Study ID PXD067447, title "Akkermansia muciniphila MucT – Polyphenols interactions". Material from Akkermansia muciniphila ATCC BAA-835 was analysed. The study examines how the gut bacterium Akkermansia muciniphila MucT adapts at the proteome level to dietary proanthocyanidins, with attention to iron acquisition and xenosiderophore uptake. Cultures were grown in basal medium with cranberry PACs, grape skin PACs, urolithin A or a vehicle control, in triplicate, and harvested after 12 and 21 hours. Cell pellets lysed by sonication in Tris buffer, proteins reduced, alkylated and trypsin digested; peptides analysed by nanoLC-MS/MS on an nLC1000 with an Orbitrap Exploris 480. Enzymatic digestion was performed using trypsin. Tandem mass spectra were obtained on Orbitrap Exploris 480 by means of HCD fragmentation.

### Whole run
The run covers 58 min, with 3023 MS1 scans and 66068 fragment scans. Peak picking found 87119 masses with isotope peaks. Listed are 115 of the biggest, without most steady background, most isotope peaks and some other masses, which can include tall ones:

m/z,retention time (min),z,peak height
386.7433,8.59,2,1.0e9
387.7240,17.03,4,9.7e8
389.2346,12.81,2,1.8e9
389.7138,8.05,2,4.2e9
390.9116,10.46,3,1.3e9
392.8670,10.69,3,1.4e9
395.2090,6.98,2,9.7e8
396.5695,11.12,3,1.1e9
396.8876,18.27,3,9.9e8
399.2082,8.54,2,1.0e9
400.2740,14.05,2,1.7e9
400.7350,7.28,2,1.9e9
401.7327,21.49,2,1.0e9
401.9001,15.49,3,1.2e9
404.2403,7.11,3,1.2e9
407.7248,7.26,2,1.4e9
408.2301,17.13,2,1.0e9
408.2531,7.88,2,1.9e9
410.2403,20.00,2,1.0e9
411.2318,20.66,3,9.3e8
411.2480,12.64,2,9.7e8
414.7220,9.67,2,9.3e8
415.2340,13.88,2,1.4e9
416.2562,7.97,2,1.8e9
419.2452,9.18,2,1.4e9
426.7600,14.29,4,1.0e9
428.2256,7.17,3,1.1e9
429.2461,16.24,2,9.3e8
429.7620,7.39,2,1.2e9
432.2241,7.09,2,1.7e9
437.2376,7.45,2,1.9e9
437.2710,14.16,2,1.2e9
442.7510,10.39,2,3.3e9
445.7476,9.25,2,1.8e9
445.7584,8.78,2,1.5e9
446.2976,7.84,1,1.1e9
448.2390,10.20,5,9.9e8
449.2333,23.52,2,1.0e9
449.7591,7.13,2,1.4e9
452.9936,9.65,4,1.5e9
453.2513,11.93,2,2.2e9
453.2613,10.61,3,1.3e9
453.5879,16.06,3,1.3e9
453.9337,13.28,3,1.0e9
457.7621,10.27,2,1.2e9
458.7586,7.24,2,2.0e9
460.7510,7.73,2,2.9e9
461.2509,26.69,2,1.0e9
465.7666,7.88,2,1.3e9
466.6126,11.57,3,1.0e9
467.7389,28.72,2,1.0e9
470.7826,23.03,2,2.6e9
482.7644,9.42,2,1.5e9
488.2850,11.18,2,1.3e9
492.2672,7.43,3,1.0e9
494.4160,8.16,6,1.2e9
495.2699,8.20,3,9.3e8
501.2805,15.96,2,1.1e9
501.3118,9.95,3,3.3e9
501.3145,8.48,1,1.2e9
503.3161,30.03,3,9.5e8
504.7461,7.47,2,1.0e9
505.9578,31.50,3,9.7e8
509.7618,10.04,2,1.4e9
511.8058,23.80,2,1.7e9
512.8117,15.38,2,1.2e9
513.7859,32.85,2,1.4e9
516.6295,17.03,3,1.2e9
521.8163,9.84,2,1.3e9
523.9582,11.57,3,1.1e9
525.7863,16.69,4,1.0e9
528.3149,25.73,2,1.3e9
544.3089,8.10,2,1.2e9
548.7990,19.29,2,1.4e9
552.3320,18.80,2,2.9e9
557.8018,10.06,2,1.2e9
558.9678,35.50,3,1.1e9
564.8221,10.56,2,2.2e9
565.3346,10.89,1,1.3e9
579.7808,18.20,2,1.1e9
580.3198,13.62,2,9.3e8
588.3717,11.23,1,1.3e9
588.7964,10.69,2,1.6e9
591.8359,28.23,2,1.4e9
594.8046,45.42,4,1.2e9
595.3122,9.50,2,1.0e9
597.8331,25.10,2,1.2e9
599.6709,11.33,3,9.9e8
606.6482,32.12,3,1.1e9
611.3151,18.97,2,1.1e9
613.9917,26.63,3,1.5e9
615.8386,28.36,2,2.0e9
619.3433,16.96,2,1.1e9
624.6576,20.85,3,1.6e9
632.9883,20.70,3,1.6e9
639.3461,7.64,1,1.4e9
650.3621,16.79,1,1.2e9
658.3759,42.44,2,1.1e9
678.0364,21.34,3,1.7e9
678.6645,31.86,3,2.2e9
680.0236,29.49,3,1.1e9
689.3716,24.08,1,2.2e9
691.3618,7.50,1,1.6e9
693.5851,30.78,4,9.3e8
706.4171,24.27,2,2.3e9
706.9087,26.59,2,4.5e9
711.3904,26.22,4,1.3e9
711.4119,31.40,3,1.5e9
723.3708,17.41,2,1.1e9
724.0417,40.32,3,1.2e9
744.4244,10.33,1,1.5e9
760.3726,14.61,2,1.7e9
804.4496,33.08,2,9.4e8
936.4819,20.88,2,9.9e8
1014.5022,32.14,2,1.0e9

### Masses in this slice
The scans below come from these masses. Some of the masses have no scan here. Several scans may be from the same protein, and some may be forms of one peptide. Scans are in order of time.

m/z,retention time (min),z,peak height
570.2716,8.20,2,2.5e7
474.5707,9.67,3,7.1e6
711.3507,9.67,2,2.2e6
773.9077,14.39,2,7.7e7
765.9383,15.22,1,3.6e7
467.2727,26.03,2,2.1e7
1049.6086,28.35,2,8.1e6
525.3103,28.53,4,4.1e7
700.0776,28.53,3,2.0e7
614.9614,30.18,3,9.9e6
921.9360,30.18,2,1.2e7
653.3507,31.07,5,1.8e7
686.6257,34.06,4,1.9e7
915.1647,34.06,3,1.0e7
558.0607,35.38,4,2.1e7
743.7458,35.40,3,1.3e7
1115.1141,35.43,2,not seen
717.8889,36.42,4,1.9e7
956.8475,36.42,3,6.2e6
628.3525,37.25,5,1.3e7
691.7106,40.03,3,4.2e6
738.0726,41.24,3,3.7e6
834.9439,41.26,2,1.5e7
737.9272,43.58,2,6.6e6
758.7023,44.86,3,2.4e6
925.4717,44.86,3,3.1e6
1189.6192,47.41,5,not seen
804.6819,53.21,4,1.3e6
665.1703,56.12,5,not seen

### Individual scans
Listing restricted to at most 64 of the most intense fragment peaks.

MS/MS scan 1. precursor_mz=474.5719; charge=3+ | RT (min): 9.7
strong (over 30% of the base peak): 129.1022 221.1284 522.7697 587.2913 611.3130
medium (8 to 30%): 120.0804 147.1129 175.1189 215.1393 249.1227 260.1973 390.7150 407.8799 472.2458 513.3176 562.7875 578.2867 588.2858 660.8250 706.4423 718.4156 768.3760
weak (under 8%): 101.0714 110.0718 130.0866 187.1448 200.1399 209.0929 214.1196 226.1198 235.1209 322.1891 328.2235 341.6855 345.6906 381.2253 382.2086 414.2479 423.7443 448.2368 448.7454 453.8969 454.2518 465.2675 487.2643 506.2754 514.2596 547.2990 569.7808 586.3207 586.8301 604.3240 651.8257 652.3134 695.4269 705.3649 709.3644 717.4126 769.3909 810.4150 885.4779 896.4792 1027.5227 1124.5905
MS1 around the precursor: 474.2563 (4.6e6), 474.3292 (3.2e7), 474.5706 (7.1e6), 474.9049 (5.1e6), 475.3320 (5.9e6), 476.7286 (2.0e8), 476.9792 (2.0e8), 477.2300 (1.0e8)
Peak labels: 175.1189 is y1+ +R; 487.2643 is y5+; 322.1891 is y6++ +R; 390.7150 is y7++ +H; 472.2458 is y8++ +Y; 522.7697 is y9++ +T; 587.2913 is y10++ +E; 660.8250 is y11++ +F; 249.1227 is b2+ +TF; 514.2596 is y9-NH3++; 578.2867 is y10-H2O++; 651.8257 is y11-H2O++; 652.3134 is y11-NH3++; 221.1284 is a2+; 226.1198 is GPA internal; 110.0718 is imm(H); 120.0804 is imm(F)
Proposed sequence: TFETYHRGPASR
Match confidence: 0.99
Lower-ranked matches: -
Protein: Ribosomal RNA small subunit methyltransferase I (rsmI, B2UPG8)

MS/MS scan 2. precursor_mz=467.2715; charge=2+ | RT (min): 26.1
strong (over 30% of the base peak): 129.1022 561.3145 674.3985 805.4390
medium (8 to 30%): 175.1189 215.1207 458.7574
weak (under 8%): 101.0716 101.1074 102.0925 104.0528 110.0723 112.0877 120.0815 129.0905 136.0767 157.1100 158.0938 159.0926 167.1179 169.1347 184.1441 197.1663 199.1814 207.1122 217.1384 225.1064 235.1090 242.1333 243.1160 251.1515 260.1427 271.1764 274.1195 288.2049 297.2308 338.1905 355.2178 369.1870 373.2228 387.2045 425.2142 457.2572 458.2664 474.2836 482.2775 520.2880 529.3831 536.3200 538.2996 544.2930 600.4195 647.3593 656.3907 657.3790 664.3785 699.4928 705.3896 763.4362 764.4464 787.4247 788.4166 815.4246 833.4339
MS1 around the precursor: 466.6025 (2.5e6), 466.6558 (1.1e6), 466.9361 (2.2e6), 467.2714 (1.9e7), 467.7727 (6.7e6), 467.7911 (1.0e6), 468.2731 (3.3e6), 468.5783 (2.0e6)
Peak labels: 175.1189 is y1+ +R; 288.2049 is y2+ +L; 474.2836 is y3+ +W; 561.3145 is y4+ +S; 674.3985 is y5+ +I; 805.4390 is y6+ +M; 260.1427 is b2+ +KM; 373.2228 is b3+ +I; 157.1100 is y1-H2O+; 158.0938 is y1-NH3+; 271.1764 is y2-NH3+; 457.2572 is y3-NH3+; 544.2930 is y4-NH3+; 656.3907 is y5-H2O+; 787.4247 is y6-H2O+; 788.4166 is y6-NH3+; 242.1333 is b2-H2O+; 243.1160 is b2-NH3+; 355.2178 is b3-H2O+; 101.1074 is a1+; 458.2664 is precursor-H2O++; 458.7574 is precursor-NH3++; 274.1195 is SW internal; 387.2045 is ISW internal; 104.0528 is imm(M); 112.0877 is imm(R-NH3); 159.0926 is imm(W)
Proposed sequence: KMISWLR
Match confidence: 0.99
Lower-ranked matches: -
Protein: Phospholipid/glycerol acyltransferase (Amuc_0593, B2UPF3)

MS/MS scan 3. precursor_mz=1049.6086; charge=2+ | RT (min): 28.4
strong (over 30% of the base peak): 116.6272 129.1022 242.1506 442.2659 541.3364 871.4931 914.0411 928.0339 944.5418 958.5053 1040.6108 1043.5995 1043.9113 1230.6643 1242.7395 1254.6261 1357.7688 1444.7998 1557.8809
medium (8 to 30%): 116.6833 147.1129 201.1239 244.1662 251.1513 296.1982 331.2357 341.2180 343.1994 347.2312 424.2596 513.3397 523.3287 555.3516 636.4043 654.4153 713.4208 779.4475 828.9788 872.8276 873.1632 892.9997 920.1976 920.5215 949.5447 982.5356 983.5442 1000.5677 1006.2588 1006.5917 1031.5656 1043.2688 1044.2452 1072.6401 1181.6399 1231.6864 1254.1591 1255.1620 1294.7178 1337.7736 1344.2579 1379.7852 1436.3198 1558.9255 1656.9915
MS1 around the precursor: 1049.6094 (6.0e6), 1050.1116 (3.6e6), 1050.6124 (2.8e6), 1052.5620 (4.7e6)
Peak labels: 147.1129 is y1+ +K; 244.1662 is y2+ +P; 713.4208 is y6+; 251.1513 is b2+ +HL; 871.4931 is b15++; 928.0339 is b16++ +I; 129.1022 is y1-H2O+; 1040.6108 is precursor-H2O++
Proposed sequence: HLNLKLQLRPGDLENIPK
Match confidence: 0.90
Lower-ranked matches: -
Protein: Phospholipid/glycerol acyltransferase (Amuc_0593, B2UPF3)
Likely also present: VTLQVISNGLKPAQTTVTVK [z=2] - 201.1239 is b2+; 347.2312 is y3+; 442.2659 is b4+; 541.3364 is b5+; 944.5418 is y9+; 1072.6401 is y10+; 1242.7395 is y12+

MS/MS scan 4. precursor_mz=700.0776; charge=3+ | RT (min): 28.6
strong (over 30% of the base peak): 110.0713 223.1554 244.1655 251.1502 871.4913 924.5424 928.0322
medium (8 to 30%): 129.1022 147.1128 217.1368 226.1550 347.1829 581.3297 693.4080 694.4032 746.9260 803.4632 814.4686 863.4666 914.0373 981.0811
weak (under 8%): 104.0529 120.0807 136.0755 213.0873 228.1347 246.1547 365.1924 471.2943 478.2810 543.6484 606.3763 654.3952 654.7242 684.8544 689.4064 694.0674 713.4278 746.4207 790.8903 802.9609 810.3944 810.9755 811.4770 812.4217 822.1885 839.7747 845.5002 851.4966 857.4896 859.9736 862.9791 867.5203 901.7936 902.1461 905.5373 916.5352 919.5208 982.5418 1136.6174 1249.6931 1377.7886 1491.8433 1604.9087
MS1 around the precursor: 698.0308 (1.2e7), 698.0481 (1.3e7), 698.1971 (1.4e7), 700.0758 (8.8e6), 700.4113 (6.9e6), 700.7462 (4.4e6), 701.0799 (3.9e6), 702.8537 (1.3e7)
The same neutral mass as scan 3, at another charge and at about the same time. Shared peaks include scan 3's b2+, b15++, b16++, y1+, y2+ and y6+.
Peak labels: 147.1128 is y1+ +K; 244.1655 is y2+ +P; 471.2943 is y4+ +NI; 713.4278 is y6+ +LE; 746.9260 is y13++; 810.9755 is y14++ +K; 867.5203 is y15++ +L; 924.5424 is y16++ +N; 981.0811 is y17++ +L; 654.3952 is y17+++; 251.1502 is b2+ +HL; 365.1924 is b3+ +N; 478.2810 is b4+ +L; 606.3763 is b5+ +K; 693.4080 is b12++; 814.4686 is b14++ +LE; 871.4913 is b15++ +N; 928.0322 is b16++ +I; 129.1022 is y1-H2O+; 226.1550 is y2-H2O+; 347.1829 is b3-H2O+; 862.9791 is b15-NH3++; 919.5208 is b16-NH3++; 223.1554 is a2+; 694.0674 is precursor-H2O+++; 694.4032 is precursor-NH3+++; 228.1347 is LN internal; 110.0713 is imm(H); 654.7242 is y17+++ isotope; 811.4770 is y14++ isotope
Proposed sequence: HLNLKLQLRPGDLENIPK
Match confidence: 0.99
Lower-ranked matches: -
Protein: Phospholipid/glycerol acyltransferase (Amuc_0593, B2UPF3)

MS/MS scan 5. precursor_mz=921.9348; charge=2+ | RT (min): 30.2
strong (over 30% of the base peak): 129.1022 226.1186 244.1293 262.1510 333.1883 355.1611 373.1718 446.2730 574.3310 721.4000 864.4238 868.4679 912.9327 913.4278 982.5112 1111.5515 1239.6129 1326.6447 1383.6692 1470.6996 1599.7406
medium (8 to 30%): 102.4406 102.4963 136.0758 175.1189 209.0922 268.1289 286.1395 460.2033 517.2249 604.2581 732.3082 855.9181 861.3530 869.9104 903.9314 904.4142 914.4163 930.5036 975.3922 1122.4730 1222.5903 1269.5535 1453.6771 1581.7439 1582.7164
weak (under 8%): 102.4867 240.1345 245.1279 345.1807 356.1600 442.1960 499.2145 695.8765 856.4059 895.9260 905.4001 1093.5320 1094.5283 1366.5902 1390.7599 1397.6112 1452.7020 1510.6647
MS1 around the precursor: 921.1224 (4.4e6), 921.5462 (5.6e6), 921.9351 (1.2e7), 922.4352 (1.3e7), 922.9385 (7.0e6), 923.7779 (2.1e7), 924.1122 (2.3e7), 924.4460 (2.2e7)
Peak labels: 175.1189 is y1+ +R; 262.1510 is y2+ +S; 333.1883 is y3+ +A; 446.2730 is y4+ +L; 574.3310 is y5+ +Q; 721.4000 is y6+ +F; 868.4679 is y7+ +F; 982.5112 is y8+ +N; 1111.5515 is y9+ +E; 1239.6129 is y10+ +Q; 1326.6447 is y11+ +S; 1383.6692 is y12+ +G; 1470.6996 is y13+ +S; 1599.7406 is y14+ +E; 864.4238 is y15++ +K; 244.1293 is b2+ +DK; 373.1718 is b3+ +E; 460.2033 is b4+ +S; 517.2249 is b5+ +G; 604.2581 is b6+ +S; 861.3530 is b8+ +QE; 1122.4730 is b10+ +NF; 245.1279 is y2-NH3+; 1094.5283 is y9-NH3+; 1222.5903 is y10-NH3+; 1453.6771 is y13-NH3+; 1582.7164 is y14-NH3+; 226.1186 is b2-H2O+; 355.1611 is b3-H2O+; 442.1960 is b4-H2O+; 499.2145 is b5-H2O+; 345.1807 is a3+; 912.9327 is precursor-H2O++; 913.4278 is precursor-NH3++
Proposed sequence: DKESGSQENFFQLASR
Match confidence: 0.99
Lower-ranked matches: -
Protein: Phospholipid/glycerol acyltransferase (Amuc_0593, B2UPF3)

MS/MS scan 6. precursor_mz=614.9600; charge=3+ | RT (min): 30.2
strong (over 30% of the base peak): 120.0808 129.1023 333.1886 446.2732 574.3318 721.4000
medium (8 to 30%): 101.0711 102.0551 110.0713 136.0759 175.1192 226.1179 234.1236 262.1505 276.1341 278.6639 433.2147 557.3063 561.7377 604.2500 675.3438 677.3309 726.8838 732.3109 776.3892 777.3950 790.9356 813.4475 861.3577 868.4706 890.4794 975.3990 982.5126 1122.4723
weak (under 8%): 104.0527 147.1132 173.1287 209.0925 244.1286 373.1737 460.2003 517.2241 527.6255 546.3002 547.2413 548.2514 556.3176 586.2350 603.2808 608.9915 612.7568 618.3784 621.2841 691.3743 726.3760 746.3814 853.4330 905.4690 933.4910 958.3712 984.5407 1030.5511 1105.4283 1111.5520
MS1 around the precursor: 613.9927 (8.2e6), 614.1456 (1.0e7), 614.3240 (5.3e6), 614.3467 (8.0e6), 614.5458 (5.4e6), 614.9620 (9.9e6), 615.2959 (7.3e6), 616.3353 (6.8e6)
The same neutral mass as scan 5, at another charge and at about the same time. Shared peaks include scan 5's y2+, y3+, y4+, y5+, y6+, y7+, y8+ and y9+.
Peak labels: 175.1192 is y1+ +R; 262.1505 is y2+ +S; 333.1886 is y3+ +A; 446.2732 is y4+ +L; 574.3318 is y5+ +Q; 721.4000 is y6+ +F; 868.4706 is y7+ +F; 982.5126 is y8+ +N; 1111.5520 is y9+ +E; 244.1286 is b2+ +DK; 373.1737 is b3+ +E; 460.2003 is b4+ +S; 517.2241 is b5+ +G; 604.2500 is b6+ +S; 732.3109 is b7+ +Q; 861.3577 is b8+ +E; 975.3990 is b9+ +N; 1122.4723 is b10+ +F; 561.7377 is b10++; 556.3176 is y5-H2O+; 557.3063 is y5-NH3+; 278.6639 is y5-H2O++; 226.1179 is b2-H2O+; 958.3712 is b9-NH3+; 1105.4283 is b10-NH3+; 276.1341 is FQ internal; 101.0711 is imm(Q); 102.0551 is imm(E); 120.0808 is imm(F)
Proposed sequence: DKESGSQENFFQLASR
Match confidence: 0.98
Lower-ranked matches: -
Protein: Phospholipid/glycerol acyltransferase (Amuc_0593, B2UPF3)
Likely also present: KGTQAVLDLATAEIGNSR [z=3] - 433.2147 is y4+; 546.3002 is y5+; 675.3438 is y6+; 746.3814 is y7+; 813.4475 is b8+

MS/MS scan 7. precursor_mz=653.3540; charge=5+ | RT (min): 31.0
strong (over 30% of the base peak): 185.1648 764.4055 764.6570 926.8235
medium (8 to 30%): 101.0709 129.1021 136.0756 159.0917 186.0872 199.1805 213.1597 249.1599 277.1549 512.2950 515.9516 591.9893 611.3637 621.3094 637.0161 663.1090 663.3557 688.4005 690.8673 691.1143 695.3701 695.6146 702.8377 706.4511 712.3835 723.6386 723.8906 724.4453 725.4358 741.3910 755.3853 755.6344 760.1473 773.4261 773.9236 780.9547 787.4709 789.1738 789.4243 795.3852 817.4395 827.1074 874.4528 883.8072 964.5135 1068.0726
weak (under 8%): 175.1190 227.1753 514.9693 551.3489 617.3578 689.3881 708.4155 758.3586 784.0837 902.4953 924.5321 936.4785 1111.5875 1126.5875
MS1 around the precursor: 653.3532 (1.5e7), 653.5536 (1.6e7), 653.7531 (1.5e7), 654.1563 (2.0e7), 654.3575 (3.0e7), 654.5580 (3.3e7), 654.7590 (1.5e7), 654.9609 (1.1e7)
Peak labels: 175.1190 is y1+ +R; 512.2950 is y4+ +SHL; 611.3637 is y5+ +V; 724.4453 is y6+ +I; 924.5321 is y8+ +EA; 1126.5875 is y10+ +SD; 621.3094 is y11++ +D; 702.8377 is y12++ +Y; 795.3852 is y14++ +GQ; 551.3489 is b10++; 780.9547 is b14++; 758.3586 is y13-NH3++; 708.4155 is b13-NH3++; 101.0709 is imm(Q); 136.0756 is imm(Y)
Proposed sequence: THRIVVGKPIPFSQLGQYDSDEAIVSHLR
Match confidence: 0.90
Lower-ranked matches: -
Protein: Phospholipid/glycerol acyltransferase (Amuc_0593, B2UPF3)

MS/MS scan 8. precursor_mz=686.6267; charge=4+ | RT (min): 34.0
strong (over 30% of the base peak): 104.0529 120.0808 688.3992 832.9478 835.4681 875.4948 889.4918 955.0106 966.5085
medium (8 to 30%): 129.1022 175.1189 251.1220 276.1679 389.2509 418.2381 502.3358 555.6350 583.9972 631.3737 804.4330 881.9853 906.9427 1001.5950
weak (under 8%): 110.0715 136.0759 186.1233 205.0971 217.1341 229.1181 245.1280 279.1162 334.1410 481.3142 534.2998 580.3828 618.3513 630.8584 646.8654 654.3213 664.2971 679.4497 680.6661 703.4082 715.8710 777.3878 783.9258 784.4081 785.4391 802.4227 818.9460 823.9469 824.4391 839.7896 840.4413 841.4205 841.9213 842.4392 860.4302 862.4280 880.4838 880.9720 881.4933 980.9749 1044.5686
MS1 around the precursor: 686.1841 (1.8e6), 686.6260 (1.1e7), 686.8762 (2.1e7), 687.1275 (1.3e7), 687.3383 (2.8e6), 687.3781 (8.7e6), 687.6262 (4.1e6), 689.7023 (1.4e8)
Peak labels: 175.1189 is y1+ +R; 276.1679 is y2+ +T; 389.2509 is y3+ +L; 502.3358 is y4+ +L; 631.3737 is y5+ +E; 688.3992 is y6+ +G; 835.4681 is y7+ +F; 418.2381 is y7++; 966.5085 is y8+ +M; 186.1233 is b2+ +KG; 481.3142 is b5+ +PVV; 580.3828 is b6+ +V; 679.4497 is b7+ +V; 1001.5950 is b10+ +ANH; 618.3513 is b12++ +PH; 646.8654 is b13++ +G; 703.4082 is b14++ +L; 804.4330 is b16++ +SD; 832.9478 is b17++ +G; 555.6350 is b17+++; 889.4918 is b18++ +I; 955.0106 is b19++ +M; 823.9469 is b17-H2O++; 824.4391 is b17-NH3++; 880.4838 is b18-H2O++; 880.9720 is b18-NH3++; 205.0971 is FG internal; 251.1220 is MF-CO internal; 279.1162 is MF internal; 334.1410 is FGE internal; 104.0529 is imm(M); 110.0715 is imm(H); 120.0808 is imm(F)
Proposed sequence: KGPVVVVANHPHGLSDGIMFGELLTR
Match confidence: 0.99
Lower-ranked matches: -
Protein: Phospholipid/glycerol acyltransferase (Amuc_0593, B2UPF3)

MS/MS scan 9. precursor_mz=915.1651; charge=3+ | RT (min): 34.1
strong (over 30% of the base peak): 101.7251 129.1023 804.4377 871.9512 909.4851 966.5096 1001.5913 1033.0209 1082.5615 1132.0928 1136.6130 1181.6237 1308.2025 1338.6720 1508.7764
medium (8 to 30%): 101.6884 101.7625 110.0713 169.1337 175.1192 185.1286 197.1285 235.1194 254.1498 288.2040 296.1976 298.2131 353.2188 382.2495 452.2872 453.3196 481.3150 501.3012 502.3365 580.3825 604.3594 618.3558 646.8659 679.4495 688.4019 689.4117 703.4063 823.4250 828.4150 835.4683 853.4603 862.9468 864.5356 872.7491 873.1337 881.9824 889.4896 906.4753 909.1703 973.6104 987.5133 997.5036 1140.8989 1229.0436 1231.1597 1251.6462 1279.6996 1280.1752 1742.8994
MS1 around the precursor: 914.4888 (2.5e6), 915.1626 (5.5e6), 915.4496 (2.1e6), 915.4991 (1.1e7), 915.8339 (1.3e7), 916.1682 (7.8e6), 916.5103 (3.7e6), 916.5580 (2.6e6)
Same neutral mass as scan 8, in a different charge state and at about the same time. Recurring here: that scan's b14++, b16++, b18++, y1+, y4+, y6+, y7+ and y8+.
Peak labels: 175.1192 is y1+ +R; 502.3365 is y4+ +LLT; 688.4019 is y6+ +GE; 835.4683 is y7+ +F; 966.5096 is y8+ +M; 1136.6130 is y10+ +GI; 1251.6462 is y11+ +D; 1338.6720 is y12+ +S; 1508.7764 is y14+ +GL; 823.4250 is y15++ +H; 1742.8994 is y16+ +P; 871.9512 is y16++; 997.5036 is y18++ +NH; 1033.0209 is y19++ +A; 1082.5615 is y20++ +V; 1132.0928 is y21++ +V; 1181.6237 is y22++ +V; 1231.1597 is y23++ +V; 1279.6996 is y24++ +P; 853.4603 is y24+++; 1308.2025 is y25++ +G; 382.2495 is b4+; 481.3150 is b5+ +V; 580.3825 is b6+ +V; 679.4495 is b7+ +V; 864.5356 is b9+ +AN; 1001.5913 is b10+ +H; 501.3012 is b10++; 618.3558 is b12++ +PH; 646.8659 is b13++ +G; 703.4063 is b14++ +L; 804.4377 is b16++ +SD; 889.4896 is b18++ +GI; 862.9468 is y16-H2O++; 453.3196 is a5+; 909.1703 is precursor-H2O+++; 909.4851 is precursor-NH3+++; 169.1337 is PV-CO internal; 197.1285 is PV internal; 235.1194 is HP internal; 254.1498 is GPV internal; 296.1976 is PVV internal; 298.2131 is VVV internal; 353.2188 is GPVV internal; 110.0713 is imm(H)
Proposed sequence: KGPVVVVANHPHGLSDGIMFGELLTR
Match confidence: 0.99
Lower-ranked matches: -
Protein: Phospholipid/glycerol acyltransferase (Amuc_0593, B2UPF3)

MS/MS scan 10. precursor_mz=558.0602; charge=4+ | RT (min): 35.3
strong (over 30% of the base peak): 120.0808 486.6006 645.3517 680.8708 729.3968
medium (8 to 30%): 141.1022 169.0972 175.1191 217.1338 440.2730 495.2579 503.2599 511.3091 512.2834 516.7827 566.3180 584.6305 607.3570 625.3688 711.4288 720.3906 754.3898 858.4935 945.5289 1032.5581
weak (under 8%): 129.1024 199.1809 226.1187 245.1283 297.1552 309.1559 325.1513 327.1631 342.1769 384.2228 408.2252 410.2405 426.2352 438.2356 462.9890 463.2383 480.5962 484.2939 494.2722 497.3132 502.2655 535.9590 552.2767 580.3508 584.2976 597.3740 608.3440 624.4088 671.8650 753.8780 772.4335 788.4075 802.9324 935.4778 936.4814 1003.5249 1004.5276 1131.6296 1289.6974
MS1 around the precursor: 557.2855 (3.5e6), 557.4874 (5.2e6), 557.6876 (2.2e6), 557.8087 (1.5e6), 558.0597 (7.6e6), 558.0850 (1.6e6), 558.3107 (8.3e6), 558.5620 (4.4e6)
Peak labels: 175.1191 is y1+ +R; 440.2730 is y3+ +HK; 511.3091 is y4+ +A; 711.4288 is y6+ +SL; 858.4935 is y7+ +F; 945.5289 is y8+ +S; 1032.5581 is y9+ +S; 516.7827 is y9++; 1131.6296 is y10+ +V; 566.3180 is y10++; 1289.6974 is y12+ +GT; 645.3517 is y12++; 680.8708 is y13++ +A; 729.3968 is y14++ +P; 486.6006 is y14+++; 802.9324 is y15++ +F; 342.1769 is b4+; 512.2834 is b6+ +LG; 625.3688 is b7+ +I; 772.4335 is b8+ +F; 671.8650 is y13-H2O++; 720.3906 is y14-H2O++; 325.1513 is b4-NH3+; 438.2356 is b5-NH3+; 494.2722 is b6-H2O+; 495.2579 is b6-NH3+; 607.3570 is b7-H2O+; 608.3440 is b7-NH3+; 597.3740 is a7+; 141.1022 is PA-CO internal; 169.0972 is PA internal; 217.1338 is FP-CO internal; 226.1187 is PAG internal; 245.1283 is FP internal; 426.2352 is PAGTV internal; 120.0808 is imm(F)
Proposed sequence: QGGVLGIFPAGTVSSFSLAHKR
Match confidence: 0.99
Lower-ranked matches: -
Protein: Phospholipid/glycerol acyltransferase (Amuc_0593, B2UPF3)

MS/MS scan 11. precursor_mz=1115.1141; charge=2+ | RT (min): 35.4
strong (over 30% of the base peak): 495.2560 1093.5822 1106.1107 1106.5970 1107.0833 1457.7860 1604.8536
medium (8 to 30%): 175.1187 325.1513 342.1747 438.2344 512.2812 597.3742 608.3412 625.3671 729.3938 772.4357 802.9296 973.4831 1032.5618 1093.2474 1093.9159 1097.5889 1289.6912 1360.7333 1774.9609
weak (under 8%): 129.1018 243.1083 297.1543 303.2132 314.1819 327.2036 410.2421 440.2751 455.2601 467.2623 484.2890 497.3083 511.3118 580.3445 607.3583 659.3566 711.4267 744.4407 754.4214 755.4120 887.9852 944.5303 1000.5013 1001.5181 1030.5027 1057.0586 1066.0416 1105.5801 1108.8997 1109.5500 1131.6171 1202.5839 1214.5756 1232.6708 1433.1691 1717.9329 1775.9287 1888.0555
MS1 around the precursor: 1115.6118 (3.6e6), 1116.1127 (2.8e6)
Same neutral mass as scan 10, at another charge and at about the same time. Recurring here: that scan's y3+, y4+, y6+, y9+, y10+, y12+, y14++ and y15++.
Peak labels: 175.1187 is y1+ +R; 303.2132 is y2+ +K; 440.2751 is y3+ +H; 511.3118 is y4+ +A; 711.4267 is y6+ +SL; 1032.5618 is y9+ +SSF; 1131.6171 is y10+ +V; 1232.6708 is y11+ +T; 1289.6912 is y12+ +G; 1360.7333 is y13+ +A; 1457.7860 is y14+ +P; 729.3938 is y14++; 1604.8536 is y15+ +F; 802.9296 is y15++; 1717.9329 is y16+ +I; 1774.9609 is y17+ +G; 887.9852 is y17++; 1888.0555 is y18+ +L; 944.5303 is y18++; 243.1083 is b3+ +QGG; 342.1747 is b4+ +V; 455.2601 is b5+ +L; 512.2812 is b6+ +G; 625.3671 is b7+ +I; 772.4357 is b8+ +F; 325.1513 is b4-NH3+; 438.2344 is b5-NH3+; 495.2560 is b6-NH3+; 607.3583 is b7-H2O+; 608.3412 is b7-NH3+; 754.4214 is b8-H2O+; 755.4120 is b8-NH3+; 314.1819 is a4+; 484.2890 is a6+; 597.3742 is a7+; 744.4407 is a8+; 1106.1107 is precursor-H2O++; 1106.5970 is precursor-NH3++; 327.2036 is GGVL internal
Proposed sequence: QGGVLGIFPAGTVSSFSLAHKR
Match confidence: 0.99
Lower-ranked matches: -
Protein: Phospholipid/glycerol acyltransferase (Amuc_0593, B2UPF3)

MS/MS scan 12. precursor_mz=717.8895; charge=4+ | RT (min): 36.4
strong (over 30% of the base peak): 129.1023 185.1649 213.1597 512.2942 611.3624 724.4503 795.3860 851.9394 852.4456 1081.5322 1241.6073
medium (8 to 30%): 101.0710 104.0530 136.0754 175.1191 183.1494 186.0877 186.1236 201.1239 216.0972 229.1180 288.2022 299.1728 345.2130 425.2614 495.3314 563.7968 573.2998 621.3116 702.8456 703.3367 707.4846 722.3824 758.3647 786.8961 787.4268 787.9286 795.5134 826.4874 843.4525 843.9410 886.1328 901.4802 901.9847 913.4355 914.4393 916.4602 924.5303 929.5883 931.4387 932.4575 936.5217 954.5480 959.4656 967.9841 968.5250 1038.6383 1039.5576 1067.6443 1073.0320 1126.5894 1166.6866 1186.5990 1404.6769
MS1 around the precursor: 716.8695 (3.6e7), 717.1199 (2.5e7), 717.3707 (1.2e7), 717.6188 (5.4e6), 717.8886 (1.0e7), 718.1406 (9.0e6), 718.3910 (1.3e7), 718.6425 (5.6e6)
Relative to scan 7, this peptide measures about 394.20 Da lighter. The peaks in common include that scan's y4+, y5+, y6+, y8+, y10+, y11++, y12++ and y14++.
Peak labels: 175.1191 is y1+ +R; 288.2022 is y2+ +L; 425.2614 is y3+ +H; 512.2942 is y4+ +S; 611.3624 is y5+ +V; 724.4503 is y6+ +I; 924.5303 is y8+ +EA; 1039.5576 is y9+ +D; 1126.5894 is y10+ +S; 563.7968 is y10++; 1241.6073 is y11+ +D; 621.3116 is y11++; 1404.6769 is y12+ +Y; 702.8456 is y12++; 795.3860 is y14++ +GQ; 851.9394 is y15++ +L; 959.4656 is y17++ +SQ; 1081.5322 is y19++ +PF; 1186.5990 is y21++ +PI; 886.1328 is y24+++ +VGK; 213.1597 is b2+ +IV; 707.4846 is b7+; 1038.6383 is b10+ +PFS; 1166.6866 is b11+ +Q; 1073.0320 is b20++; 758.3647 is y13-NH3++; 185.1649 is a2+; 186.0877 is GQ internal; 186.1236 is GK internal; 216.0972 is SQ internal; 299.1728 is QLG internal; 573.2998 is PFSQL internal; 101.0710 is imm(Q); 136.0754 is imm(Y); 852.4456 is y15++ isotope
Proposed sequence: IVVGKPIPFSQLGQYDSDEAIVSHLR
Match confidence: 0.99
Lower-ranked matches: -
Protein: Phospholipid/glycerol acyltransferase (Amuc_0593, B2UPF3)

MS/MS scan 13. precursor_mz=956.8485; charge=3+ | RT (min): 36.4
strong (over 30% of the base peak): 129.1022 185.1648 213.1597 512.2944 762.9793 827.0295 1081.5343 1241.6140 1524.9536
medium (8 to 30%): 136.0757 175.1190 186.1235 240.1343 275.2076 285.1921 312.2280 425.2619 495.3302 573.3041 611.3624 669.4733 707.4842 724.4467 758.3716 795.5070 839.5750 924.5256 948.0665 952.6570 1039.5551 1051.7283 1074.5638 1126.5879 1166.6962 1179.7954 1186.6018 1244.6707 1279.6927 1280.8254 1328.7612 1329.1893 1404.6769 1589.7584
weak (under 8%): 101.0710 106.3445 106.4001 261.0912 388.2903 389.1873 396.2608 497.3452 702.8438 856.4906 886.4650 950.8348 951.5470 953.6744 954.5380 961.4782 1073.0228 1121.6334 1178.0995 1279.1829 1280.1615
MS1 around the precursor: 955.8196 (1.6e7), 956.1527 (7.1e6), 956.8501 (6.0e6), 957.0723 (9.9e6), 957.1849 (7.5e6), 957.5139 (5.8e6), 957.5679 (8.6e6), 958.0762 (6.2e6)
Same neutral mass as scan 12, at another charge and at about the same time. Shared peaks include scan 12's y8+, y9+, y10+, y11+, y12+, y12++, y19++ and y21++.
Peak labels: 175.1190 is y1+ +R; 425.2619 is y3+ +HL; 512.2944 is y4+ +S; 611.3624 is y5+ +V; 724.4467 is y6+ +I; 924.5256 is y8+ +EA; 1039.5551 is y9+ +D; 1126.5879 is y10+ +S; 1241.6140 is y11+ +D; 1404.6769 is y12+ +Y; 702.8438 is y12++; 1589.7584 is y14+ +GQ; 1081.5343 is y19++; 1186.6018 is y21++ +PI; 213.1597 is b2+ +IV; 312.2280 is b3+ +V; 497.3452 is b5+ +GK; 707.4842 is b7+ +PI; 1166.6962 is b11+; 1073.0228 is y19-NH3++; 185.1648 is a2+; 186.1235 is GK internal; 285.1921 is VGK internal; 396.2608 is GKPI internal; 573.3041 is PFSQL internal; 101.0710 is imm(Q); 136.0757 is imm(Y)
Proposed sequence: IVVGKPIPFSQLGQYDSDEAIVSHLR
Match confidence: 0.99
Lower-ranked matches: -
Protein: Phospholipid/glycerol acyltransferase (Amuc_0593, B2UPF3)
Likely also present: MEKPFTQVLGLPALLKK [z=2] - 261.0912 is b2+; 275.2076 is y2+; 388.2903 is y3+; 389.1873 is b3+; 839.5750 is y8+; 952.6570 is y9+; 961.4782 is b8+; 1051.7283 is y10+; 1074.5638 is b9+; 1244.6707 is b11+; 1280.8254 is y12+; 1524.9536 is y14+

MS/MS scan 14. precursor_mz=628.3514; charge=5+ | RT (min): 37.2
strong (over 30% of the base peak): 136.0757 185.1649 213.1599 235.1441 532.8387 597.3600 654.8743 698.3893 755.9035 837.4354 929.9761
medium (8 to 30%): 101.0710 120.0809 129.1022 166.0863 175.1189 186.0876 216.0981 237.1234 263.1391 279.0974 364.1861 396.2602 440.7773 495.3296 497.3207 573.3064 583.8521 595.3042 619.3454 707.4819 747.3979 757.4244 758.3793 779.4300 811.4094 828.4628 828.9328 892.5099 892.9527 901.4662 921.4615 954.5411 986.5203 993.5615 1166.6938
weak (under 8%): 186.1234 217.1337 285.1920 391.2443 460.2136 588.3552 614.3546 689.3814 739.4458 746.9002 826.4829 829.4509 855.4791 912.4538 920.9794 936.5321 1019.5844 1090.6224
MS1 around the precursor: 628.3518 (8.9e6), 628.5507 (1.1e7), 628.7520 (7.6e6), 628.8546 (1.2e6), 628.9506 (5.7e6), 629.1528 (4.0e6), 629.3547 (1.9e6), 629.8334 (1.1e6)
Relative to scan 12, the neutral mass is about 269.19 Da heavier. The peaks in common include scan 12's b2+, b7+, b11+ and y1+. Shifted by that mass, divided by the ion's charge: scan 12's y10++ to 698.3893 (y12++ here), y11++ to 755.9035 (y13++ here), y12++ to 837.4354 (y14++ here), y14++ to 929.9761 (y16++ here), y15++ to 986.5203 (y17++ here).
Peak labels: 175.1189 is y1+ +R; 391.2443 is y6++; 440.7773 is y7++ +V; 497.3207 is y8++ +I; 532.8387 is y9++ +A; 597.3600 is y10++ +E; 654.8743 is y11++ +D; 698.3893 is y12++ +S; 755.9035 is y13++ +D; 837.4354 is y14++ +Y; 901.4662 is y15++ +Q; 929.9761 is y16++ +G; 986.5203 is y17++ +L; 213.1599 is b2+ +IV; 707.4819 is b7+; 1166.6938 is b11+; 583.8521 is b11++; 588.3552 is y10-H2O++; 689.3814 is y12-H2O++; 746.9002 is y13-H2O++; 892.9527 is y15-NH3++; 921.4615 is y16-NH3++; 185.1649 is a2+; 186.0876 is GQ internal; 186.1234 is GK internal; 216.0981 is SQ internal; 279.0974 is YD internal; 285.1920 is VGK internal; 396.2602 is GKPI internal; 573.3064 is PFSQL internal; 101.0710 is imm(Q); 120.0809 is imm(F); 136.0757 is imm(Y); 747.3979 is y13-H2O++ isotope
Proposed sequence: IVVGKPIPFSQLGQYDSDEAIVSHLRLR
Match confidence: 0.99
Lower-ranked matches: -
Protein: Phospholipid/glycerol acyltransferase (Amuc_0593, B2UPF3)
Likely also present: VYTITKIEAAF [z=2] - 166.0863 is y1+; 237.1234 is y2+; 263.1391 is b2+; 364.1861 is b3+; 779.4300 is y7+; 892.5099 is y8+; 993.5615 is y9+; 1019.5844 is b9+; 1090.6224 is b10+

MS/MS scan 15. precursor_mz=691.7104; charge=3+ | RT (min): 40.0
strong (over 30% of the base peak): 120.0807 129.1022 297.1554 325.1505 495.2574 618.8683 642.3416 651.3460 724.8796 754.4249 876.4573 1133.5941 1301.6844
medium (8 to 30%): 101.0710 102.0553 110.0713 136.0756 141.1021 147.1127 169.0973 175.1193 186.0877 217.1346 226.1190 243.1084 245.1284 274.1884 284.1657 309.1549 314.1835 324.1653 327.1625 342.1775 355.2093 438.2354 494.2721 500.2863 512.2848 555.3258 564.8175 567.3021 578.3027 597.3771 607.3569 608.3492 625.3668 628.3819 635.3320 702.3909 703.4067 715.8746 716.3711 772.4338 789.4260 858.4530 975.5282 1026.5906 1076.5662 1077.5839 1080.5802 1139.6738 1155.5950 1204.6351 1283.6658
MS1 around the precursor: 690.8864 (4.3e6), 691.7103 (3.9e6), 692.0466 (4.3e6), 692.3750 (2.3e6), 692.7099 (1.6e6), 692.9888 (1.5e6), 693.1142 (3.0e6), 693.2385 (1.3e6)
Compared with scan 10, the neutral mass is about 156.10 Da lighter. The peaks in common include scan 10's b4+, b6+, b7+ and b8+. Shifted by that mass: scan 10's y4+ to 355.2093 (y3+ here), y6+ to 555.3258 (y5+ here), y7+ to 702.3909 (y6+ here), y8+ to 789.4260 (y7+ here), y9+ to 876.4573 (y8+ here).
Peak labels: 147.1127 is y1+ +K; 355.2093 is y3+ +AH; 555.3258 is y5+ +SL; 702.3909 is y6+ +F; 789.4260 is y7+ +S; 876.4573 is y8+ +S; 975.5282 is y9+ +V; 1076.5662 is y10+ +T; 1133.5941 is y11+ +G; 567.3021 is y11++; 1204.6351 is y12+ +A; 1301.6844 is y13+ +P; 651.3460 is y13++; 724.8796 is y14++ +F; 186.0877 is b2+ +QG; 243.1084 is b3+ +G; 342.1775 is b4+ +V; 512.2848 is b6+ +LG; 625.3668 is b7+ +I; 772.4338 is b8+ +F; 129.1022 is y1-H2O+; 858.4530 is y8-H2O+; 1283.6658 is y13-H2O+; 642.3416 is y13-H2O++; 715.8746 is y14-H2O++; 716.3711 is y14-NH3++; 324.1653 is b4-H2O+; 325.1505 is b4-NH3+; 438.2354 is b5-NH3+; 494.2721 is b6-H2O+; 495.2574 is b6-NH3+; 607.3569 is b7-H2O+; 754.4249 is b8-H2O+; 1080.5802 is b12-H2O+; 101.0710 is a1+; 314.1835 is a4+; 141.1021 is PA-CO internal; 169.0973 is PA internal; 217.1346 is FP-CO internal; 226.1190 is PAG internal; 245.1284 is FP internal; 110.0713 is imm(H); 120.0807 is imm(F)
Proposed sequence: QGGVLGIFPAGTVSSFSLAHK
Match confidence: 0.99
Lower-ranked matches: -
Protein: Phospholipid/glycerol acyltransferase (Amuc_0593, B2UPF3)

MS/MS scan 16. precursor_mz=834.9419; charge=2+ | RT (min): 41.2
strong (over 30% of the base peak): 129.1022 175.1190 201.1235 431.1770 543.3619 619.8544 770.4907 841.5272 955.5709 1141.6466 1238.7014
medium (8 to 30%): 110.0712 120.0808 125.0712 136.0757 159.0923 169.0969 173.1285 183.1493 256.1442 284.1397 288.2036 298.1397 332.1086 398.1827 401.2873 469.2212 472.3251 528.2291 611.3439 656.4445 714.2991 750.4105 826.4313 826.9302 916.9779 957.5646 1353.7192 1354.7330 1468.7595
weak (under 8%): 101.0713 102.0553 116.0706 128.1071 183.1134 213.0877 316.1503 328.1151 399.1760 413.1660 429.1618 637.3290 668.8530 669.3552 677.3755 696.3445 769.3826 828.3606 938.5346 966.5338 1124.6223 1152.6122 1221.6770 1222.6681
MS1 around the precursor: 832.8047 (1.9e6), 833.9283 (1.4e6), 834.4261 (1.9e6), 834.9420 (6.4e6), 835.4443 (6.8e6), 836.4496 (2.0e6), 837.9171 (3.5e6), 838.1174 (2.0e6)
Peak labels: 175.1190 is y1+ +R; 288.2036 is y2+ +I; 401.2873 is y3+ +I; 472.3251 is y4+ +A; 543.3619 is y5+ +A; 656.4445 is y6+ +I; 770.4907 is y7+ +N; 841.5272 is y8+ +A; 955.5709 is y9+ +N; 1141.6466 is y10+ +W; 1238.7014 is y11+ +P; 619.8544 is y11++; 1353.7192 is y12+ +D; 1468.7595 is y13+ +D; 201.1235 is b2+ +VT; 316.1503 is b3+ +D; 431.1770 is b4+ +D; 528.2291 is b5+ +P; 828.3606 is b7+ +WN; 938.5346 is y9-NH3+; 1124.6223 is y10-NH3+; 1221.6770 is y11-NH3+; 611.3439 is y11-NH3++; 668.8530 is y12-NH3++; 183.1134 is b2-H2O+; 298.1397 is b3-H2O+; 413.1660 is b4-H2O+; 173.1285 is a2+; 826.4313 is precursor-NH3++; 213.0877 is DP internal; 256.1442 is PW-CO internal; 284.1397 is PW internal; 328.1151 is DDP internal; 332.1086 is TDD internal; 398.1827 is PWN internal; 429.1618 is TDDP internal; 469.2212 is PWNA internal; 696.3445 is PWNANI internal; 159.0923 is imm(W); 669.3552 is y12-NH3++ isotope; 826.9302 is precursor-NH3++ isotope; 1354.7330 is y12+ isotope
Proposed sequence: VTDDPWNANIAAIIR
Match confidence: 0.99
Lower-ranked matches: -
Protein: Phospholipid/glycerol acyltransferase (Amuc_0593, B2UPF3)

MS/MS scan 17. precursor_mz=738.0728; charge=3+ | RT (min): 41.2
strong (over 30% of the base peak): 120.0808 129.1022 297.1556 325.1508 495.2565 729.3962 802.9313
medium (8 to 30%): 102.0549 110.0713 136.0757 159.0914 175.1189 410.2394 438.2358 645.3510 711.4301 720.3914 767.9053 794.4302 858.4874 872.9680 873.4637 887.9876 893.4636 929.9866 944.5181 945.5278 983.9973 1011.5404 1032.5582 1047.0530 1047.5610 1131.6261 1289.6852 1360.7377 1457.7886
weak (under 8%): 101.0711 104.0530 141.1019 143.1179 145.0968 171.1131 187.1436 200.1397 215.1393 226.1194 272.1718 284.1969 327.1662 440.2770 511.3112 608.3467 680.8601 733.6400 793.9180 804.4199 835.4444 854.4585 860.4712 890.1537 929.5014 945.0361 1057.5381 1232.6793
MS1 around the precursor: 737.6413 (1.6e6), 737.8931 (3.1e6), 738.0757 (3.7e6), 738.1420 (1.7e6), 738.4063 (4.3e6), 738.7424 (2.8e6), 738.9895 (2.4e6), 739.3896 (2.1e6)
Against scan 10, this peptide measures about 17.02 Da lighter. Shared peaks include that scan's y7+, y8+, y9+, y10+, y12+, y12++, y14++ and y15++. Moved by the same mass: scan 10's b6+ to 495.2565, b7+ to 608.3467.
Peak labels: 175.1189 is y1+ +R; 440.2770 is y3+ +HK; 511.3112 is y4+ +A; 711.4301 is y6+ +SL; 858.4874 is y7+ +F; 945.5278 is y8+ +S; 1032.5582 is y9+ +S; 1131.6261 is y10+ +V; 1232.6793 is y11+ +T; 1289.6852 is y12+ +G; 645.3510 is y12++; 1360.7377 is y13+ +A; 1457.7886 is y14+ +P; 729.3962 is y14++; 802.9313 is y15++ +F; 887.9876 is y17++ +GI; 944.5181 is y18++ +L; 325.1508 is b4+; 438.2358 is b5+ +L; 495.2565 is b6+ +G; 608.3467 is b7+ +I; 720.3914 is y14-H2O++; 793.9180 is y15-H2O++; 835.4444 is b9-NH3+; 297.1556 is a4+; 410.2394 is a5+; 143.1179 is LG-CO internal; 171.1131 is LG internal; 226.1194 is PAG internal; 284.1969 is LGI internal; 327.1662 is PAGT internal; 101.0711 is imm(Q); 110.0713 is imm(H); 120.0808 is imm(F)
Proposed sequence: [Gln->pyro-Glu]-QGGVLGIFPAGTVSSFSLAHKR
Match confidence: 0.99
Lower-ranked matches: -
Protein: Phospholipid/glycerol acyltransferase (Amuc_0593, B2UPF3)

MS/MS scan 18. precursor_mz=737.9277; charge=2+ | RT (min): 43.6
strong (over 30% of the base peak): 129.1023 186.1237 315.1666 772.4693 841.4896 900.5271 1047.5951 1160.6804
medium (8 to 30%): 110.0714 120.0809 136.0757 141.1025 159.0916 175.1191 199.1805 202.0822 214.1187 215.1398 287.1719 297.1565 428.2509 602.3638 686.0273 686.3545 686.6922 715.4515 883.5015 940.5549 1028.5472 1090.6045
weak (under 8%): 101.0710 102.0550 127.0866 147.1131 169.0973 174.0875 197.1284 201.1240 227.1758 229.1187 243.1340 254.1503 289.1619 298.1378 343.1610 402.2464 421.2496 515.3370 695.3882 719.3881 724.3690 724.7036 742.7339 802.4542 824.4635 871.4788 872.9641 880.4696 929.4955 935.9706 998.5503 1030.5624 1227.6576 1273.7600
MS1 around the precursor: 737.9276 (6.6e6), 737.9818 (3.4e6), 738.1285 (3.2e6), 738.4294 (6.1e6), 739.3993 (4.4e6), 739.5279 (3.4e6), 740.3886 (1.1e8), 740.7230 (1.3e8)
Peak labels: 175.1191 is y1+ +R; 289.1619 is y2+ +N; 402.2464 is y3+ +I; 602.3638 is y5+ +SL; 715.4515 is y6+ +I; 772.4693 is y7+ +G; 900.5271 is y8+ +Q; 1047.5951 is y9+ +F; 1160.6804 is y10+ +L; 1273.7600 is y11+ +L; 202.0822 is b2+ +NS; 315.1666 is b3+ +L; 428.2509 is b4+ +L; 883.5015 is y8-NH3+; 1030.5624 is y9-NH3+; 297.1565 is b3-H2O+; 298.1378 is b3-NH3+; 686.3545 is b6-NH3+; 174.0875 is a2+; 287.1719 is a3+; 199.1805 is LL-CO internal; 201.1240 is SL internal; 227.1758 is LL internal; 101.0710 is imm(Q); 120.0809 is imm(F)
Proposed sequence: NSLLFQGISLINR
Match confidence: 0.99
Lower-ranked matches: -
Protein: Phospholipid/glycerol acyltransferase (Amuc_0593, B2UPF3)

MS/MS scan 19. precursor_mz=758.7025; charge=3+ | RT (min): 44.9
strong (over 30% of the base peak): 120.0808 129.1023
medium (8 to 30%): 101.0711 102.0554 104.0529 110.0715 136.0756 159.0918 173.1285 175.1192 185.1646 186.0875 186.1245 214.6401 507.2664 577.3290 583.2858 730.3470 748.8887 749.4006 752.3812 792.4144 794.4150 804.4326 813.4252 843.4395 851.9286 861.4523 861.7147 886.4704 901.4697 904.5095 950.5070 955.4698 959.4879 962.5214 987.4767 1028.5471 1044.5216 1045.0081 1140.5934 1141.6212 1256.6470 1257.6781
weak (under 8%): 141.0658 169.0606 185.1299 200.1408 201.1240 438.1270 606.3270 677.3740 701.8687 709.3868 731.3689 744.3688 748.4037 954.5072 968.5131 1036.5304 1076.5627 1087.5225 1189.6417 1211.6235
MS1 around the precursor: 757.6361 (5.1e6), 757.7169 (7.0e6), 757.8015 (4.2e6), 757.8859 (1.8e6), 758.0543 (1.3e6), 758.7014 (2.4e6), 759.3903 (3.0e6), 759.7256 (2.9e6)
Peak labels: 175.1192 is y1+ +R; 583.2858 is y5+; 730.3470 is y6+ +F; 843.4395 is y7+ +L; 1028.5471 is y9+ +GK; 1141.6212 is y10+ +L; 1256.6470 is y11+ +D; 794.4150 is y14++ +SML; 851.9286 is y15++ +D; 901.4697 is y16++ +V; 987.4767 is y18++ +GD; 1044.5216 is y19++ +N; 186.0875 is b2+ +AN; 954.5072 is y8-NH3+; 169.0606 is b2-NH3+; 104.0529 is imm(M); 120.0808 is imm(F); 136.0756 is imm(Y)
Proposed sequence: ANNGDVDSMLDLGKLFYTGSR as its M+1 isotope
Match confidence: 0.85
Lower-ranked matches: ANN[Deamidated]GDVDSMLDLGKLFYTGSR (confidence 0.10)
Either deamidation, or the instrument picked a heavier isotope.
Protein: Sel1 domain protein repeat-containing protein (Amuc_0241, B2UMD5)

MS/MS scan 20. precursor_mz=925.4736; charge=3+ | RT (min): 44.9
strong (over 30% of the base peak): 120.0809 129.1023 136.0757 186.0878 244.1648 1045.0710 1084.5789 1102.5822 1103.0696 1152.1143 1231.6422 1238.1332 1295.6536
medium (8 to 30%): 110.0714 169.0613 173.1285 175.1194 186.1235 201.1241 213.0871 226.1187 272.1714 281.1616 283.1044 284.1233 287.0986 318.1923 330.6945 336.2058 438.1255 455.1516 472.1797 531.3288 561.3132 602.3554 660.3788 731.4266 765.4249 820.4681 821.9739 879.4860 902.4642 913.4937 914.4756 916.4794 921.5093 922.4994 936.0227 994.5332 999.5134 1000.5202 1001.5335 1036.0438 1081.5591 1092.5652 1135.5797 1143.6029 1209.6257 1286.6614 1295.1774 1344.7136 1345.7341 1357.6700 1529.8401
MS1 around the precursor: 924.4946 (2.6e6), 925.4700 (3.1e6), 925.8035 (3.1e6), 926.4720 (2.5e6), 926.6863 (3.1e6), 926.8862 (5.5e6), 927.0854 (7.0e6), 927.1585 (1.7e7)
Peak labels: 244.1648 is y2+ +PK; 820.4681 is y7+; 921.5093 is y8+ +T; 1084.5789 is y9+ +Y; 1231.6422 is y10+ +F; 1344.7136 is y11+ +L; 1529.8401 is y13+ +GK; 765.4249 is y13++; 821.9739 is y14++ +L; 879.4860 is y15++ +D; 936.0227 is y16++ +L; 1001.5335 is y17++ +M; 1045.0710 is y18++ +S; 1102.5822 is y19++ +D; 1152.1143 is y20++ +V; 1209.6257 is y21++ +D; 1238.1332 is y22++ +G; 1295.1774 is y23++ +N; 186.0878 is b2+ +AN; 472.1797 is b5+ +NGD; 129.1023 is y1-H2O+; 1036.0438 is y18-H2O++; 1143.6029 is y20-NH3++; 1286.6614 is y23-NH3++; 169.0613 is b2-NH3+; 283.1044 is b3-NH3+; 455.1516 is b5-NH3+; 186.1235 is GK internal; 287.0986 is NGD internal; 120.0809 is imm(F); 136.0757 is imm(Y)
Proposed sequence: ANNGDVDSMLDLGKLFYTGSRLYPK
Match confidence: 0.90
Lower-ranked matches: -
Protein: Sel1 domain protein repeat-containing protein (Amuc_0241, B2UMD5)

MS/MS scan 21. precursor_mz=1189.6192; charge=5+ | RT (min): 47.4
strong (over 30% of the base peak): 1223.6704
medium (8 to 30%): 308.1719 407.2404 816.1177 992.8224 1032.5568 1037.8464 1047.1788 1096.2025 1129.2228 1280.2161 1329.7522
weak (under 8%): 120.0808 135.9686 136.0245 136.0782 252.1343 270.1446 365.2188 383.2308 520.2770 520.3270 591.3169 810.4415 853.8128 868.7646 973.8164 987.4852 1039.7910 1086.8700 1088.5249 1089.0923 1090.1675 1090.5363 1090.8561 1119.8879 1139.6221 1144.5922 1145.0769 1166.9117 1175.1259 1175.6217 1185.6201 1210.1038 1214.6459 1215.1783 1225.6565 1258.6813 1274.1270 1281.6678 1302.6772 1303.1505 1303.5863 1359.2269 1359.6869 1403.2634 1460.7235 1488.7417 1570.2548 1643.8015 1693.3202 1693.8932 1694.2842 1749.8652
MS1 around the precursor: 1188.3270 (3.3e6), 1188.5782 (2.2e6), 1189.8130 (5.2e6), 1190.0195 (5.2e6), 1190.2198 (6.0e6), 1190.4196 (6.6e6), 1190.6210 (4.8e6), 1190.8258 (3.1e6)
Peak labels: no ion series assigned
Proposed sequence: no confident match

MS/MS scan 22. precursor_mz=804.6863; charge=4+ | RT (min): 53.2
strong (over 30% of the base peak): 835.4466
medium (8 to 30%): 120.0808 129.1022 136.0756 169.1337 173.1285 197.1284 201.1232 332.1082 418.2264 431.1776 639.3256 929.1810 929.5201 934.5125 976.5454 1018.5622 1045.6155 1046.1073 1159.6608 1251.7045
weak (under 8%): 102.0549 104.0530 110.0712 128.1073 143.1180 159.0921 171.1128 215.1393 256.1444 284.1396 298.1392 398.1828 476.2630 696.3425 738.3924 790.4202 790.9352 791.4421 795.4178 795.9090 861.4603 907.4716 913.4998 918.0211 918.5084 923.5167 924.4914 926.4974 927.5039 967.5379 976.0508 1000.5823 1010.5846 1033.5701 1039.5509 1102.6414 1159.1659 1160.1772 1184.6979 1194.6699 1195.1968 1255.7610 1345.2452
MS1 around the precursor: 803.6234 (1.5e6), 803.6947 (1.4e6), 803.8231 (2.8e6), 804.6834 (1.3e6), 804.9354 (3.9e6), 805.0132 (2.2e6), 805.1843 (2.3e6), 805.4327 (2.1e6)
Peak labels: 476.2630 is y4+; 639.3256 is y5+ +Y; 738.3924 is y6+ +V; 835.4466 is y7+ +P; 418.2264 is y7++; 934.5125 is y8+ +V; 918.0211 is y16++; 1159.1659 is y21++; 1251.7045 is y23++ +NA; 929.1810 is y25+++ +PW; 1039.5509 is y28+++ +TDD; 201.1232 is b2+ +VT; 431.1776 is b4+ +DD; 298.1392 is b3-H2O+; 173.1285 is a2+; 169.1337 is VP-CO internal; 197.1284 is VP internal; 256.1444 is PW-CO internal; 284.1396 is PW internal; 332.1082 is TDD internal; 398.1828 is PWN internal; 696.3425 is PWNANI internal; 104.0530 is imm(M); 120.0808 is imm(F); 136.0756 is imm(Y); 159.0921 is imm(W); 929.5201 is y25+++ isotope; 1159.6608 is y21++ isotope
Proposed sequence: VTDDPWNANIAAIIRMTKATVVPVYFPGR
Match confidence: 0.99
Lower-ranked matches: -
Protein: Phospholipid/glycerol acyltransferase (Amuc_0593, B2UPF3)

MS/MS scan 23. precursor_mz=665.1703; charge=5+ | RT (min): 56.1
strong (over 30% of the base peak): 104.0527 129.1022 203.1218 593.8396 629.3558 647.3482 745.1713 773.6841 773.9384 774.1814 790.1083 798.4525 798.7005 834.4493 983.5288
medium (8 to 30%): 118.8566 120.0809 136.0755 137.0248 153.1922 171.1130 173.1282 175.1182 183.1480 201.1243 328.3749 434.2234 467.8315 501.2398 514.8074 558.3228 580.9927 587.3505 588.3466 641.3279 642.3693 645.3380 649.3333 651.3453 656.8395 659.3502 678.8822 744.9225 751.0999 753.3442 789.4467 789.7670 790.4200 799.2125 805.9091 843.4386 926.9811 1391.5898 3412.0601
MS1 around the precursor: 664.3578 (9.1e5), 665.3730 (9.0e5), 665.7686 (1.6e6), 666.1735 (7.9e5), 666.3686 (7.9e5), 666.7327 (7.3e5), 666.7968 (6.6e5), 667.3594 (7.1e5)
Peak labels: 175.1182 is y1+ +R; 587.3505 is y5+; 514.8074 is y9++; 558.3228 is y10++ +S; 593.8396 is y11++ +A; 629.3558 is y12++ +A; 751.0999 is y21+++; 789.4467 is y22+++ +D; 843.4386 is b7+; 926.9811 is b16++; 983.5288 is b17++ +L; 203.1218 is a2+; 501.2398 is ENTR internal; 104.0527 is imm(M)
Proposed sequence: MVDIRDILDENTRLPALVAASAEKLLGLER
Match confidence: 0.90
Lower-ranked matches: -
Protein: Phospholipid/glycerol acyltransferase (Amuc_0593, B2UPF3)

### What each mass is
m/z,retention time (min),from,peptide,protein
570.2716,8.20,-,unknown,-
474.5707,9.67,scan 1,TFETYHRGPASR,rsmI
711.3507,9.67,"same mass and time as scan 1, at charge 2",TFETYHRGPASR,rsmI
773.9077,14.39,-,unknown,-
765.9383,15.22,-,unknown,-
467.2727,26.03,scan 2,KMISWLR,Phospholipid/glycerol acyltransferase (B2UPF3)
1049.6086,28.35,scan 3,HLNLKLQLRPGDLENIPK,Phospholipid/glycerol acyltransferase (B2UPF3)
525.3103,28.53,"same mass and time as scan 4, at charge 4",HLNLKLQLRPGDLENIPK,Phospholipid/glycerol acyltransferase (B2UPF3)
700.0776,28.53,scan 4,HLNLKLQLRPGDLENIPK,Phospholipid/glycerol acyltransferase (B2UPF3)
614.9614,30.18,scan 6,DKESGSQENFFQLASR,Phospholipid/glycerol acyltransferase (B2UPF3)
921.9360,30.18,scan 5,DKESGSQENFFQLASR,Phospholipid/glycerol acyltransferase (B2UPF3)
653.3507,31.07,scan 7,THRIVVGKPIPFSQLGQYDSDEAIVSHLR,Phospholipid/glycerol acyltransferase (B2UPF3)
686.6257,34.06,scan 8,KGPVVVVANHPHGLSDGIMFGELLTR,Phospholipid/glycerol acyltransferase (B2UPF3)
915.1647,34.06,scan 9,KGPVVVVANHPHGLSDGIMFGELLTR,Phospholipid/glycerol acyltransferase (B2UPF3)
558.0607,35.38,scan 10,QGGVLGIFPAGTVSSFSLAHKR,Phospholipid/glycerol acyltransferase (B2UPF3)
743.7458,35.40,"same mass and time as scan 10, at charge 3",QGGVLGIFPAGTVSSFSLAHKR,Phospholipid/glycerol acyltransferase (B2UPF3)
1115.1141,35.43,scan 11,QGGVLGIFPAGTVSSFSLAHKR,Phospholipid/glycerol acyltransferase (B2UPF3)
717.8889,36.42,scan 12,IVVGKPIPFSQLGQYDSDEAIVSHLR,Phospholipid/glycerol acyltransferase (B2UPF3)
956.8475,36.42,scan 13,IVVGKPIPFSQLGQYDSDEAIVSHLR,Phospholipid/glycerol acyltransferase (B2UPF3)
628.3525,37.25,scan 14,IVVGKPIPFSQLGQYDSDEAIVSHLRLR,Phospholipid/glycerol acyltransferase (B2UPF3)
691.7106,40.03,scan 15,QGGVLGIFPAGTVSSFSLAHK,Phospholipid/glycerol acyltransferase (B2UPF3)
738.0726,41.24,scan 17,[Gln->pyro-Glu]-QGGVLGIFPAGTVSSFSLAHKR,Phospholipid/glycerol acyltransferase (B2UPF3)
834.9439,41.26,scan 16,VTDDPWNANIAAIIR,Phospholipid/glycerol acyltransferase (B2UPF3)
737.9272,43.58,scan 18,NSLLFQGISLINR,Phospholipid/glycerol acyltransferase (B2UPF3)
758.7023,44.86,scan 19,ANNGDVDSMLDLGKLFYTGSR as its M+1 isotope,Sel1 domain protein repeat-containing protein (B2UMD5)
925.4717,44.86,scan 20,ANNGDVDSMLDLGKLFYTGSRLYPK,Sel1 domain protein repeat-containing protein (B2UMD5)
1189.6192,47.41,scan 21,unknown,-
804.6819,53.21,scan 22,VTDDPWNANIAAIIRMTKATVVPVYFPGR,Phospholipid/glycerol acyltransferase (B2UPF3)
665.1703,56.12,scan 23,MVDIRDILDENTRLPALVAASAEKLLGLER,Phospholipid/glycerol acyltransferase (B2UPF3)

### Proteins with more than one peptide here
- Scans 2, 3, 4, 5, 6, 7, 8, 9, 10, 11, 12, 13, 14, 15, 16, 17, 18, 22 and 23: 13 peptides of Phospholipid/glycerol acyltransferase (Amuc_0593, B2UPF3). These scans cover residues 9-38, 49-108, 152-222 and 240-270 of its 613 residues.
- Scans 19 and 20: 2 peptides of Sel1 domain protein repeat-containing protein (Amuc_0241, B2UMD5). These scans cover residues 95-119 of its 480 residues.